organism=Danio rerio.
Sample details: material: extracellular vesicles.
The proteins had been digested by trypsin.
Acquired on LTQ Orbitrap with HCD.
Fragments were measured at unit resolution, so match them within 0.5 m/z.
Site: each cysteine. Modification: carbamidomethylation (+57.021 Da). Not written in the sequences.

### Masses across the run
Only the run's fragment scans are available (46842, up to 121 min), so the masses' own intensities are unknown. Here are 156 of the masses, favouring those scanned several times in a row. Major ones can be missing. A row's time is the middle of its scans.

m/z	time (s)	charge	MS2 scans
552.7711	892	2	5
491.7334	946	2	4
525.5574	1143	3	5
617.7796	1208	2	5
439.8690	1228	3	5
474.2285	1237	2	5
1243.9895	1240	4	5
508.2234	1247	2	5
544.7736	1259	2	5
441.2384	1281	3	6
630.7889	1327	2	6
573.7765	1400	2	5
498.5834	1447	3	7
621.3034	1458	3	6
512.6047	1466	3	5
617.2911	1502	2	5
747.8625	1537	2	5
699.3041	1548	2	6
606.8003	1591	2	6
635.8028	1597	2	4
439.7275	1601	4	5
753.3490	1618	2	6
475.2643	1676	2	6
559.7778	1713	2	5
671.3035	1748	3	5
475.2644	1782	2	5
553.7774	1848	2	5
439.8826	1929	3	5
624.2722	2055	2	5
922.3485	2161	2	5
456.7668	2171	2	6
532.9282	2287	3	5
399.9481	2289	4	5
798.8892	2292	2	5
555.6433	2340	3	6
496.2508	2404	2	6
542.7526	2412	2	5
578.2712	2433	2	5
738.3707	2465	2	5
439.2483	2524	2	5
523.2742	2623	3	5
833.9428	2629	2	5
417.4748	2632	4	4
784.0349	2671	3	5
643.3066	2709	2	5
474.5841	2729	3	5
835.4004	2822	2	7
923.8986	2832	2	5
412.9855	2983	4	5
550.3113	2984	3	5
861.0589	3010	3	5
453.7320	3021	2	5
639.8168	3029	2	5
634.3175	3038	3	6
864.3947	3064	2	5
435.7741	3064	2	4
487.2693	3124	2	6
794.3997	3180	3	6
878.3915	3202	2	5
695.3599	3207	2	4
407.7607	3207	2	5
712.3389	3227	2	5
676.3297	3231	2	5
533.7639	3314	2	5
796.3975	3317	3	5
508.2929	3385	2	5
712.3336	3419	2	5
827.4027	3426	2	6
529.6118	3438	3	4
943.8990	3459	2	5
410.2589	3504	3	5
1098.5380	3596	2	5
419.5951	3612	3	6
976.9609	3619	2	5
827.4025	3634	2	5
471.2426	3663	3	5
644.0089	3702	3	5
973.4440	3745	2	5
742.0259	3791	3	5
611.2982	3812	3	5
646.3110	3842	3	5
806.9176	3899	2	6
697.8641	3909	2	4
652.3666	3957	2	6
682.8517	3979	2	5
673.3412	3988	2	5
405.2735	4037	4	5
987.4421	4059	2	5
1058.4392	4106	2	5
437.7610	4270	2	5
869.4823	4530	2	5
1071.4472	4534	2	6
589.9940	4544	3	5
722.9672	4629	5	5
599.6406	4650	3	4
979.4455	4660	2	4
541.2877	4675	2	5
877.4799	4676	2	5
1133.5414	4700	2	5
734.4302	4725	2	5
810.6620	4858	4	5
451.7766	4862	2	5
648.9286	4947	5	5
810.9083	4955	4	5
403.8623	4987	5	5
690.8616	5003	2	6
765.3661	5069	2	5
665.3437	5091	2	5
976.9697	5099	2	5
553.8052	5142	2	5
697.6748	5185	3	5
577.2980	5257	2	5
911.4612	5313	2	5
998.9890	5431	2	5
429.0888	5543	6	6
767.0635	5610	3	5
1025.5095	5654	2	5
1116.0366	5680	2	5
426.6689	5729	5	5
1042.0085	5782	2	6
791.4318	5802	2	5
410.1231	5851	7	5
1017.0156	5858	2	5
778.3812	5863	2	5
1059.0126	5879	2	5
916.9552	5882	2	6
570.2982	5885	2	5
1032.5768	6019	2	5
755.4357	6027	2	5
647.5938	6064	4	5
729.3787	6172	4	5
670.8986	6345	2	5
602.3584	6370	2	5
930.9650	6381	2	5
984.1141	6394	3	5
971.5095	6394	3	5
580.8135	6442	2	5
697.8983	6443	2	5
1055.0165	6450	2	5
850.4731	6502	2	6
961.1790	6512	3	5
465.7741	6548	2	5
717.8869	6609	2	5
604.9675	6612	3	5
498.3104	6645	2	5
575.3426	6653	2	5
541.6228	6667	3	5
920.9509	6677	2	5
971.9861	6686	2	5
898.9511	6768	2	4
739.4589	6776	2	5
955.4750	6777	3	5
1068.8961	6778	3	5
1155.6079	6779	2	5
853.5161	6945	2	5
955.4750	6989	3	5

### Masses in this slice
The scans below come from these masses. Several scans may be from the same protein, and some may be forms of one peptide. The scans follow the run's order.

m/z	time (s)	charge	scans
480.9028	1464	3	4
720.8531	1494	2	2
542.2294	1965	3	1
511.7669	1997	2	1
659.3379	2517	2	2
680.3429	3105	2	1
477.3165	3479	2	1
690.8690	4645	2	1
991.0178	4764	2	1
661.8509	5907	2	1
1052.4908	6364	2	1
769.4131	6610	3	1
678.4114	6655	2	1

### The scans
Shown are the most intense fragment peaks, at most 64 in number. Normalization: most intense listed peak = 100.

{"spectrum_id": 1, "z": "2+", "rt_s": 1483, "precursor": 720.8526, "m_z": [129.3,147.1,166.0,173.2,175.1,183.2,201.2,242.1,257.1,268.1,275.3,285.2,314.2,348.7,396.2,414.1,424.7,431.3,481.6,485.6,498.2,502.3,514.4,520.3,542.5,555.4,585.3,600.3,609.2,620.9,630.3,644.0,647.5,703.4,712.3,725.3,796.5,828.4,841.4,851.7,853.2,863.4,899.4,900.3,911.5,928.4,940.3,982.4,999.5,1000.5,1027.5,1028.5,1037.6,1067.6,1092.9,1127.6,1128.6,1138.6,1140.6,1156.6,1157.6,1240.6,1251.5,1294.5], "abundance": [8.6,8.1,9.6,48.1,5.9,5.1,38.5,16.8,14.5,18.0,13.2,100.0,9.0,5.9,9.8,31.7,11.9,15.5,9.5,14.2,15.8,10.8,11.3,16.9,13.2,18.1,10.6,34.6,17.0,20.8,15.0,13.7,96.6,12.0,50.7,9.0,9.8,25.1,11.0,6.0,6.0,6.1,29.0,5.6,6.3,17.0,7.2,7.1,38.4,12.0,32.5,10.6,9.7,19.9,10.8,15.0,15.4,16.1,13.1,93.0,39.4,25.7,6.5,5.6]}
Fragment annotation:
y1+ +R	175.1
y5+	600.3
y7+ +NN	828.4
y8+ +A	899.4
y9+ +Q	1027.5
y10+ +E	1156.6
y11++ +H	647.5
b2+ +FH	285.2
b3+ +E	414.1
b7+	841.4
y6-H2O++	348.7
b2-NH3+	268.1
b3-H2O+	396.2
a2+	257.1
a5+	585.3
y9++ or a4+	514.4
precursor-H2O++	712.3
y8+ isotope	900.3
y9+ isotope	1028.5
y10+ isotope	1157.6
Putative peptide: FHEQANNPNLTR (confident)
Protein: Hedgehog acyltransferase like, a isoform X1 (hhatla, A0AC58GJZ3)

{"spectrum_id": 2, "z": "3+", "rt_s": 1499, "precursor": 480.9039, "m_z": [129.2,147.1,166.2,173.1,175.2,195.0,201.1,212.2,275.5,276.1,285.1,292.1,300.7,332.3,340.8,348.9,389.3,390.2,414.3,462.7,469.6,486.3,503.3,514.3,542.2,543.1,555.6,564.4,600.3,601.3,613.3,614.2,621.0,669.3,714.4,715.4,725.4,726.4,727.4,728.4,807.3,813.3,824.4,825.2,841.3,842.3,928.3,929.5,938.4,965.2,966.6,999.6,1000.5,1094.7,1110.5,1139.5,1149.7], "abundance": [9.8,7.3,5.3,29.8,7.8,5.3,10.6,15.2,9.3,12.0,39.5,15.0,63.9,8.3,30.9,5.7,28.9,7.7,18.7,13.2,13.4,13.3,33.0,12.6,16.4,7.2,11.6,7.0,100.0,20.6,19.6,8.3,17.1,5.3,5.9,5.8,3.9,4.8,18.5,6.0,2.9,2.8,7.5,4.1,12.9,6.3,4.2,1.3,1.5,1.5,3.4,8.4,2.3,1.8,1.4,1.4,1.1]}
Same neutral mass as scan 1, at another charge and at about the same time. Shared peaks include scan 1's b2+, b7+, y1+ and y5+.
Fragment annotation:
y1+ +R	175.2
y2+ +T	276.1
y3+ +L	389.3
y4+ +N	503.3
y5+ +P	600.3
y5++	300.7
y6+ +N	714.4
y9++ +QAN	514.3
b2+ +FH	285.1
b4+ +EQ	542.2
b5+ +A	613.3
b6+ +N	727.4
b7+ +N	841.3
b8+ +P	938.4
b8++	469.6
y4-NH3+	486.3
y6-H2O++	348.9
b7-NH3+	824.4
y3+ isotope	390.2
b4+ isotope	543.1
y5+ isotope	601.3
b5+ isotope	614.2
b6+ isotope	728.4
b7-NH3+ isotope	825.2
b7+ isotope	842.3
Putative peptide: FHEQANNPNLTR (confident)
Protein: Hedgehog acyltransferase like, a isoform X1 (hhatla, A0AC58GJZ3)

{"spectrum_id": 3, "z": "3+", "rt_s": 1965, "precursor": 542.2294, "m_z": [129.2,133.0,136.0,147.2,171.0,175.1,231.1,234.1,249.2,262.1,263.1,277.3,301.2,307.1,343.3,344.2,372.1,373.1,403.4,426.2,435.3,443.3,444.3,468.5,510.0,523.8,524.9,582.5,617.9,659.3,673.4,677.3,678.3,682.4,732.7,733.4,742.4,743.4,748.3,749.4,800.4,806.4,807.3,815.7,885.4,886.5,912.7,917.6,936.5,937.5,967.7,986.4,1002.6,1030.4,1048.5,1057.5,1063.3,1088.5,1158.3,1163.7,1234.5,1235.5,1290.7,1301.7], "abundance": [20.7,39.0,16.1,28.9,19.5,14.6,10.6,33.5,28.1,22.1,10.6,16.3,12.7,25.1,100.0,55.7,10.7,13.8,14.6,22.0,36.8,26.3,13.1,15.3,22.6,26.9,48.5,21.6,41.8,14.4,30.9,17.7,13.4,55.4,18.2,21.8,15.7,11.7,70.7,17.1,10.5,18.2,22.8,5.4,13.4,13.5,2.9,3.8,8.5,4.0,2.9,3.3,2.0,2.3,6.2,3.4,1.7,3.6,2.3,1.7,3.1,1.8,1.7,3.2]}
Fragment annotation:
y1+ +K	147.2
y2+ +C	307.1
y4+ +GA	435.3
y6+ +IE	677.3
y7+ +A	748.3
y8+ +H	885.4
y8++	443.3
y9+ +Y	1048.5
y9++	524.9
y10+ +D	1163.7
y10++	582.5
y11+ +A	1234.5
y11++	617.9
y12++ +E	682.4
y13++ +T	732.7
b2+ +CT	262.1
y6-H2O+	659.3
y9-H2O+	1030.4
y12-H2O++	673.4
b3-H2O+	373.1
a1+	133.0
a2+	234.1
imm Y	136.0
y7+ isotope	749.4
y11+ isotope	1235.5
Putative peptide: CTEADYHAIEGACK (confident)
Protein: Uncharacterized protein isoform X1 (elapor2a, A0AB32T786)

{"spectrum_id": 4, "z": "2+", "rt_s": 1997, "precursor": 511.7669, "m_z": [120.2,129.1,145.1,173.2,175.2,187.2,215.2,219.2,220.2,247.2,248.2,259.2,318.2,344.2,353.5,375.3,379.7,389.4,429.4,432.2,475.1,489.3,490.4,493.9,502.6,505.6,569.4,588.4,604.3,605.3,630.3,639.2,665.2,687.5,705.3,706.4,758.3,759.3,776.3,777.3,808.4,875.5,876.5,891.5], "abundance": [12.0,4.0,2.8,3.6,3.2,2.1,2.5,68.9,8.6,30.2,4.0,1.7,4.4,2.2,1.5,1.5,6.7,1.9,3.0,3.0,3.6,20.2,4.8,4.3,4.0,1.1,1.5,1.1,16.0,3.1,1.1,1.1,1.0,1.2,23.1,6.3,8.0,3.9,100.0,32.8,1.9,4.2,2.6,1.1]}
Fragment annotation:
y1+ +R	175.2
y3+ +VT	375.3
y4+ +G	432.2
y5+ +G	489.3
y6+ +D	604.3
y7+ +T	705.3
y8+ +A	776.3
y9+ +V	875.5
b2+ +FV	247.2
b3+ +A	318.2
y7-H2O++	344.2
y8-H2O+	758.3
y8-H2O++	379.7
y9-H2O++	429.4
b7-H2O+	630.3
a2+	219.2
y5+ isotope	490.4
y6+ isotope	605.3
y7+ isotope	706.4
y8+ isotope	777.3
y9+ isotope	876.5
Putative peptide: FVATDGGVTR (confident)
Protein: Voltage-dependent calcium channel subunit alpha-2/delta-1a isoform X1 (cacna2d1a, A0A8M3ARM5)

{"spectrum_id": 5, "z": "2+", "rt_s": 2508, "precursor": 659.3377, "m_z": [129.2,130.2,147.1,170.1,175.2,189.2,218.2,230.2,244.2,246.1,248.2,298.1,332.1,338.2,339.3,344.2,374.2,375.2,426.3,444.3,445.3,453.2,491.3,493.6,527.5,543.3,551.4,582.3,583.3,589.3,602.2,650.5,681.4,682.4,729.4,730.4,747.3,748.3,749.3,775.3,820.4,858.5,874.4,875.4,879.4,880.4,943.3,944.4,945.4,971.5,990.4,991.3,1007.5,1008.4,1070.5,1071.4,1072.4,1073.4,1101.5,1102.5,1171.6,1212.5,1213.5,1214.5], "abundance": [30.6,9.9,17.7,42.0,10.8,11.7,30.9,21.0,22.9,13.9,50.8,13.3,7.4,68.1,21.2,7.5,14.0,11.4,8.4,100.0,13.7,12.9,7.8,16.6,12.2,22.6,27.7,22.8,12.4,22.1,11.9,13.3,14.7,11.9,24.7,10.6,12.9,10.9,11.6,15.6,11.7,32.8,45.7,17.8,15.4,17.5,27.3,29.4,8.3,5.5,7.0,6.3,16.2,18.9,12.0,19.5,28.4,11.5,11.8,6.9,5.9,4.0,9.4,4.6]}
Fragment annotation:
y1+ +K	147.1
y2+ +T	248.2
y4+ +PV	444.3
y5+ +V	543.3
y6+ +W	729.4
y7+ +E	858.5
y9+ +DK	1101.5
y9++	551.4
b3+ +SED	332.1
b5+ +KE	589.3
b6+ +W	775.3
b7+ +V	874.4
b8+ +P	971.5
b9+ +V	1070.5
b10+ +T	1171.6
y1-H2O+	129.2
y2-H2O+	230.2
y4-H2O+	426.3
a2+	189.2
a6+	747.3
precursor-H2O++	650.5
y4+ isotope	445.3
y6+ isotope	730.4
b7+ isotope	875.4
y9+ isotope	1102.5
Putative peptide: SEDKEWVPVTK (confident)
Protein: Small ribosomal subunit protein uS5 (rps2, Q6NWC3)

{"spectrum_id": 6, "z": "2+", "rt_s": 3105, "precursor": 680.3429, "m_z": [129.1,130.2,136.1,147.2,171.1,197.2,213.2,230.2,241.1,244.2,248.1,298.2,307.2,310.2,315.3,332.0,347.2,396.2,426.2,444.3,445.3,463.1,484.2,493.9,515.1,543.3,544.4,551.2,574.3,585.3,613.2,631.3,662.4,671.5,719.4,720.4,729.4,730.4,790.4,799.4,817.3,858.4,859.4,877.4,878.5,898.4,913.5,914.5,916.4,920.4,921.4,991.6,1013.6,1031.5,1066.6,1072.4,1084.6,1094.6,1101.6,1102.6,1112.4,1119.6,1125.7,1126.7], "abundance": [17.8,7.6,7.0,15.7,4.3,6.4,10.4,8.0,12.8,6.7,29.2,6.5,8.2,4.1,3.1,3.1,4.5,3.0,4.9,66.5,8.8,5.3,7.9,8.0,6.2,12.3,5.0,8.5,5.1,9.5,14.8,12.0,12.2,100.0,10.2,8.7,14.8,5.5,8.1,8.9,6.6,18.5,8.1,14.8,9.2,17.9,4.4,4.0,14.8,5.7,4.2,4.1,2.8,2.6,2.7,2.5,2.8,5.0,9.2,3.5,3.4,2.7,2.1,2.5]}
Relative to scan 5, the neutral mass is about 42.01 Da heavier. The peaks in common include that scan's y1+, y2+, y4+, y5+, y6+, y7+, y9+ and y9++. Shifted by that mass: scan 5's b5+ to 631.3, b6+ to 817.3, b7+ to 916.4, b8+ to 1013.6, b9+ to 1112.4.
Fragment annotation:
y1+ +K	147.2
y2+ +T	248.1
y3+ +V	347.2
y4+ +P	444.3
y5+ +V	543.3
y6+ +W	729.4
y7+ +E	858.4
y8++ +K	493.9
y9+ +D	1101.6
y9++	551.2
b5+	631.3
b6+ +W	817.3
b7+ +V	916.4
b8+ +P	1013.6
b9+ +V	1112.4
y1-H2O+	129.1
y2-H2O+	230.2
y4-H2O+	426.2
b2-H2O+	241.1
b4-H2O+	484.2
b5-H2O+	613.2
b6-H2O+	799.4
b7-H2O+	898.4
b9-H2O+	1094.6
precursor-H2O++	671.5
y4+ isotope	445.3
y5+ isotope	544.4
y6+ isotope	730.4
y7+ isotope	859.4
y9+ isotope	1102.6
Putative peptide: [Acetyl]-SEDKEWVPVTK (probable)
Protein: Small ribosomal subunit protein uS5 (rps2, Q6NWC3)

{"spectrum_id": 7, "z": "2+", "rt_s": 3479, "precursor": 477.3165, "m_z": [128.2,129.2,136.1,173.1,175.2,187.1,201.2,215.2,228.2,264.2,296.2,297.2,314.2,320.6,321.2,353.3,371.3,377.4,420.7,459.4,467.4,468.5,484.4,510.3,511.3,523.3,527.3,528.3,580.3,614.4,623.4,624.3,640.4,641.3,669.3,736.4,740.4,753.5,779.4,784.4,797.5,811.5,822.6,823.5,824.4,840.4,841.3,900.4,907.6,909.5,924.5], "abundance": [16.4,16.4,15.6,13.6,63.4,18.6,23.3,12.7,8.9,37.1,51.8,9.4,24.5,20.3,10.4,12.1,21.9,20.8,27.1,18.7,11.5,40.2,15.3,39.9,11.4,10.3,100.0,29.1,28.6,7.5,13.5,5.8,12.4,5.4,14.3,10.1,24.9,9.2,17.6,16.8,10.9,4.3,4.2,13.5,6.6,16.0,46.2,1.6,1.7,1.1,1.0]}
Fragment annotation:
y1+ +R	175.2
y4+ +PVR	527.3
y4++	264.2
y5+ +I	640.4
y6+ +I	753.5
y6++	377.4
y7+ +S	840.4
y7++	420.7
b2+ +LS	201.2
b3+ +I	314.2
b6+ +IPV	623.4
b7+ +R	779.4
y4-NH3+	510.3
y6-NH3+	736.4
y7-H2O+	822.6
y7-NH3+	823.5
b3-H2O+	296.2
a2+	173.1
precursor-H2O++	468.5
y4-NH3+ isotope	511.3
y4+ isotope	528.3
b6+ isotope	624.3
y5+ isotope	641.3
y7-NH3+ isotope	824.4
Putative peptide: LSIIPVRR (probable)
Protein: Small ribosomal subunit protein uS5 (rps2, Q6NWC3)

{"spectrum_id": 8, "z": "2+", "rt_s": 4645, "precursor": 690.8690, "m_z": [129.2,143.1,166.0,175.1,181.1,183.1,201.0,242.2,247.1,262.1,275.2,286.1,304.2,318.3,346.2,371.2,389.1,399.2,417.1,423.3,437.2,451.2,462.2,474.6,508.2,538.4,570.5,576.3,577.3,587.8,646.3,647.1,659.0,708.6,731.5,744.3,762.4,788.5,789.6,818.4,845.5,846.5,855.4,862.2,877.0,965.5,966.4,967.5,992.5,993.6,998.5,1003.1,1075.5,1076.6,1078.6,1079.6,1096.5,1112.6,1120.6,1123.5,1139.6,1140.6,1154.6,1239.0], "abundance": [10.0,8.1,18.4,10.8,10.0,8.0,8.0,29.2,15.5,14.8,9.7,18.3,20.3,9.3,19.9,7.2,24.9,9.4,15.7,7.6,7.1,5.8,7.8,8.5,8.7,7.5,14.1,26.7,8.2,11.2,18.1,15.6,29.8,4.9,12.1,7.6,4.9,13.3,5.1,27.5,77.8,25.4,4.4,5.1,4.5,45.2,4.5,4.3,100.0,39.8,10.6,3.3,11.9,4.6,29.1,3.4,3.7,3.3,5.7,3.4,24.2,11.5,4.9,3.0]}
Fragment annotation:
y1+ +R	175.1
y2+ +S	262.1
y4+ +TV	462.2
y5+ +N	576.3
y7+ +VI	788.5
y8+ +G	845.5
y8++	423.3
y9+ +F	992.5
y10+ +M[Oxidation]	1139.6
y10++	570.5
b2+ +AA	143.1
b3+ +V	242.2
b4+ +M[Oxidation]	389.1
y12-H2O++	646.3
b4-H2O+	371.2
a5+	508.2
y5+ isotope	577.3
y7+ isotope	789.6
y8+ isotope	846.5
y9+ isotope	993.6
y10+ isotope	1140.6
Putative peptide: AAVM[Oxidation]FGVINTVSR (confident)
Protein: Hedgehog acyltransferase like, a isoform X1 (hhatla, A0AC58GJZ3)

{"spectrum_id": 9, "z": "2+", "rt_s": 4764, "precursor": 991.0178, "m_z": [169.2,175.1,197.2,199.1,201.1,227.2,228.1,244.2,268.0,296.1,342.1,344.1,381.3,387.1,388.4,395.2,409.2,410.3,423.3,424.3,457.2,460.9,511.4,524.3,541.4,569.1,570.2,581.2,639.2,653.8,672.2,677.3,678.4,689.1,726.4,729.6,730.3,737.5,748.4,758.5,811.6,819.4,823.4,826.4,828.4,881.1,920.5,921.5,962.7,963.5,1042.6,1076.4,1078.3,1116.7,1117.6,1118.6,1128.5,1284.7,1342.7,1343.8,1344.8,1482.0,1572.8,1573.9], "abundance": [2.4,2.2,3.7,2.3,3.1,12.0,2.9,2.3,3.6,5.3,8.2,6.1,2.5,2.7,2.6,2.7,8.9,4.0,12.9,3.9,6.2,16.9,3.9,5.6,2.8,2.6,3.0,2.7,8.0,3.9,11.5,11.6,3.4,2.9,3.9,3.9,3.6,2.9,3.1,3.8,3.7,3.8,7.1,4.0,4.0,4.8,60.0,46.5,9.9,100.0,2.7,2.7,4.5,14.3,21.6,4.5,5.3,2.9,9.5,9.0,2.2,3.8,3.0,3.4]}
Fragment annotation:
y2+ +PK	244.2
y7+	726.4
y8+ +P	823.4
y9+ +P	920.5
y9++	460.9
y11+ +PV	1116.7
y13+ +PE	1342.7
y13++	672.2
y14++ +D	729.6
y15+ +D	1572.8
b3+ +[Gln->pyro-Glu]-QAL	296.1
b4+ +L	409.2
b5+ +D	524.3
b6+ +D	639.2
y2-NH3+	227.2
a4+	381.3
y13+ isotope	1343.8
y15+ isotope	1573.9
Putative peptide: [Gln->pyro-Glu]-QALLDDPEPVPPPEAGKPK (confident)
Protein: Hedgehog acyltransferase like, a isoform X1 (hhatla, A0AC58GJZ3)

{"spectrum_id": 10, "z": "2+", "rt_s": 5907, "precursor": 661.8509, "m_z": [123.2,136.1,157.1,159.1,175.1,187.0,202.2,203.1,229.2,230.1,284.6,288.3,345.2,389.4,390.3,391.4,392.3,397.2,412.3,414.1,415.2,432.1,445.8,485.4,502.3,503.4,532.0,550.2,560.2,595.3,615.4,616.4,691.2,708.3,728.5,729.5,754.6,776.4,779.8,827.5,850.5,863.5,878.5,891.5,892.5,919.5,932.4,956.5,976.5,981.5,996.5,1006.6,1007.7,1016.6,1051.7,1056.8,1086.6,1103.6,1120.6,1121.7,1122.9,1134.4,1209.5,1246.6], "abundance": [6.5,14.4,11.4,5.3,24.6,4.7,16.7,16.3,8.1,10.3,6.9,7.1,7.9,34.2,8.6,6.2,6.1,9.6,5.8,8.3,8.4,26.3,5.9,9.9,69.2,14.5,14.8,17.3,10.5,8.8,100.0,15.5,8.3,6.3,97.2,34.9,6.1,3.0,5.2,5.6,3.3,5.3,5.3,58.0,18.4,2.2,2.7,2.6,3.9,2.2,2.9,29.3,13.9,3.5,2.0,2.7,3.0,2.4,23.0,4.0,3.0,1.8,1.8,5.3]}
Fragment annotation:
y1+ +R	175.1
y2+ +L	288.3
y3+ +T	389.4
y4+ +L	502.3
y5+ +I	615.4
y6+ +L	728.5
y7+ +Y	891.5
y8+ +D	1006.6
y9+ +N	1120.6
b2+ +SD	203.1
b4+ +ND	432.1
b5+ +Y	595.3
b6+ +L	708.3
y1-H2O+	157.1
y9-NH3+	1103.6
b4-H2O+	414.1
b4-NH3+	415.2
b6-NH3+	691.2
imm Y	136.1
y3+ isotope	390.3
y4+ isotope	503.4
y5+ isotope	616.4
y6+ isotope	729.5
y7+ isotope	892.5
y8+ isotope	1007.7
y9+ isotope	1121.7
Putative peptide: SDNDYLILTLR (confident)
Protein: Uncharacterized protein isoform X1 (elapor2a, A0AB32T786)

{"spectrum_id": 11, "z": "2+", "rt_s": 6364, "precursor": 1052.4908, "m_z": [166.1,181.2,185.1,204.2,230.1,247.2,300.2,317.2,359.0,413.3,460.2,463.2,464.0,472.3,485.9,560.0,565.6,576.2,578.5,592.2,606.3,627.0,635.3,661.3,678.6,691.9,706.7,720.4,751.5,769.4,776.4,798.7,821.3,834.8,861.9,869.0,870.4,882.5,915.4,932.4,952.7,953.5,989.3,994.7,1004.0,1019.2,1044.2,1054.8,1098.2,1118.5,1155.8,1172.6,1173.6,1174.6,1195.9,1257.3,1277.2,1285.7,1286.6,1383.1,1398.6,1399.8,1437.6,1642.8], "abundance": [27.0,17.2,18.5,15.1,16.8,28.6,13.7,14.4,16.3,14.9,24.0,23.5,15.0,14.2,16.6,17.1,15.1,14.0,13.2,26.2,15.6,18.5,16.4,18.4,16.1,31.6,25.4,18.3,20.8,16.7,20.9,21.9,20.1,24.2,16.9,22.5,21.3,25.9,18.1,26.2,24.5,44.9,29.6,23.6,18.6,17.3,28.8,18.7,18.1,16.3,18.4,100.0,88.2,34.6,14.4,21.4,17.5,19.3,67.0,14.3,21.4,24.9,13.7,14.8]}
Fragment annotation:
y2+ +GK	204.2
y3+ +L	317.2
y5+ +QF	592.2
y10+	1172.6
y11+ +L	1285.7
y12+ +L	1398.6
y14++ +NE	821.3
b2+ +VM[Oxidation]	247.2
b4+ +TD	463.2
b8+	932.4
y3-NH3+	300.2
b5-NH3+	560.0
b8-NH3+	915.4
y10+ isotope	1173.6
Putative peptide: VM[Oxidation]TDNELLGYACEQFLGK (confident)
Protein: Flotillin-2a (flot2a, Q98TZ8)

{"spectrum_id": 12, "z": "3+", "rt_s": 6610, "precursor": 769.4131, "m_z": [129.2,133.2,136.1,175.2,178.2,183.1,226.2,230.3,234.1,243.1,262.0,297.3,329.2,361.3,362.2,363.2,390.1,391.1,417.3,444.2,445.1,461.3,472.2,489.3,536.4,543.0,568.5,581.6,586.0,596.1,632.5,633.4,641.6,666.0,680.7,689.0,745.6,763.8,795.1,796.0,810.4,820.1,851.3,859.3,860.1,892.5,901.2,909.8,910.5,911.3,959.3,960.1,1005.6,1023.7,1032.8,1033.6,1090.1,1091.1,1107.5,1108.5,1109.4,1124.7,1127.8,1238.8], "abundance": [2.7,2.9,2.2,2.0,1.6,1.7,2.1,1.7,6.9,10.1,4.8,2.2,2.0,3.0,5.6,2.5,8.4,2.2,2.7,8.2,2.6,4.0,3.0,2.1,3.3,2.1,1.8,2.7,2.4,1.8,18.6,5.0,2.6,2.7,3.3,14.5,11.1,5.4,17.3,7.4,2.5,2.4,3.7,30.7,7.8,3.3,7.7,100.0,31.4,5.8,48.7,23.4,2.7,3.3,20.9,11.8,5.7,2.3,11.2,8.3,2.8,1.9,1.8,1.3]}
Fragment annotation:
y1+ +R	175.2
y11+	1107.5
y12++ +R	632.5
y14++ +LL	745.6
y16++ +QV	859.3
y17++ +T	909.8
y18++ +V	959.3
y19++ +F	1032.8
b2+ +GA	129.2
b3+ +N	243.1
b4+ +F	390.1
b5+ +V	489.3
b5-NH3+	472.2
a4+	362.2
y13++ or y19+++	689.0
y15++ or y7+	795.1
b4+ isotope	391.1
y11+ isotope	1108.5
Putative peptide: GANFVTQVLLRPGASDLTGSFR (confident)
Protein: Dolichol-phosphate mannosyltransferase subunit 1 (dpm1, Q6DEJ9)

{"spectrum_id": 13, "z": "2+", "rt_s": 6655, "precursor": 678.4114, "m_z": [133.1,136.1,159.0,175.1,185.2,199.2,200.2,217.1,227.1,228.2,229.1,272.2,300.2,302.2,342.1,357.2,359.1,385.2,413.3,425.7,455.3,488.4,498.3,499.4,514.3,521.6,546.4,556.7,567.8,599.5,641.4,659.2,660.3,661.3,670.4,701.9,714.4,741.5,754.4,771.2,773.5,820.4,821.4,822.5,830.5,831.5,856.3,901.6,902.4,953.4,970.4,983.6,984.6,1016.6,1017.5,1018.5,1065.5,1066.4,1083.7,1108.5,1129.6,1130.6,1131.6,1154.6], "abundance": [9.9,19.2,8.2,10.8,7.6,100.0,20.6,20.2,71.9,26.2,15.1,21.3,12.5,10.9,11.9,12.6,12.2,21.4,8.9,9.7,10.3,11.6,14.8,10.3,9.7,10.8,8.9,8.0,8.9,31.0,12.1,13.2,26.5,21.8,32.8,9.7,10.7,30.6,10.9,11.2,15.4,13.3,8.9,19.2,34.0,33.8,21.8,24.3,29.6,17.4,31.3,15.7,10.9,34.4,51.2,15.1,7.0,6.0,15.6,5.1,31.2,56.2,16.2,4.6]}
Fragment annotation:
y3+ +LVK	359.1
y4+ +E	488.4
y6+ +TA	660.3
y7+ +I	773.5
y8+ +G	830.5
y9+ +A	901.6
y10+ +D	1016.6
y11+ +L	1129.6
b2+ +LL	227.1
b4+ +LD	455.3
a2+	199.2
a5+	498.3
precursor-NH3++	670.4
Putative peptide: LLLDAGITAELVK (confident)
Protein: Voltage-dependent calcium channel subunit alpha-2/delta-1a isoform X1 (cacna2d1a, A0A8M3ARM5)

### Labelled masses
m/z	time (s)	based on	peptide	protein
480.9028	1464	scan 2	FHEQANNPNLTR	hhatla
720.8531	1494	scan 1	FHEQANNPNLTR	hhatla
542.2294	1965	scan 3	CTEADYHAIEGACK	elapor2a
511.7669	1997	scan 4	FVATDGGVTR	cacna2d1a
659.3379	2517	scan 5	SEDKEWVPVTK	rps2
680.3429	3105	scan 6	[Acetyl]-SEDKEWVPVTK	rps2
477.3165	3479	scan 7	LSIIPVRR	rps2
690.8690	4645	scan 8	AAVM[Oxidation]FGVINTVSR	hhatla
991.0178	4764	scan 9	[Gln->pyro-Glu]-QALLDDPEPVPPPEAGKPK	hhatla
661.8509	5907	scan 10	SDNDYLILTLR	elapor2a
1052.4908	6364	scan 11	VM[Oxidation]TDNELLGYACEQFLGK	flot2a
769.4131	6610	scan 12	GANFVTQVLLRPGASDLTGSFR	dpm1
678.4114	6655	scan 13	LLLDAGITAELVK	cacna2d1a

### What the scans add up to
- Scans 1, 2, 8 and 9: 3 peptides of Hedgehog acyltransferase like, a isoform X1 (hhatla, A0AC58GJZ3). These scans cover residues 235-246, 310-322 and 498-516 of its 518 residues.
- Scans 3 and 10: 2 peptides of Uncharacterized protein isoform X1 (elapor2a, A0AB32T786). These scans cover residues 462-472 and 856-869 of its 1082 residues.
- Scans 4 and 13: 2 peptides of Voltage-dependent calcium channel subunit alpha-2/delta-1a isoform X1 (cacna2d1a, A0A8M3ARM5). These scans cover residues 696-708 and 723-732 of its 1092 residues.
- Scans 5, 6 and 7: 2 peptides of Small ribosomal subunit protein uS5 (rps2, Q6NWC3). These scans cover residues 41-51 and 146-153 of its 280 residues.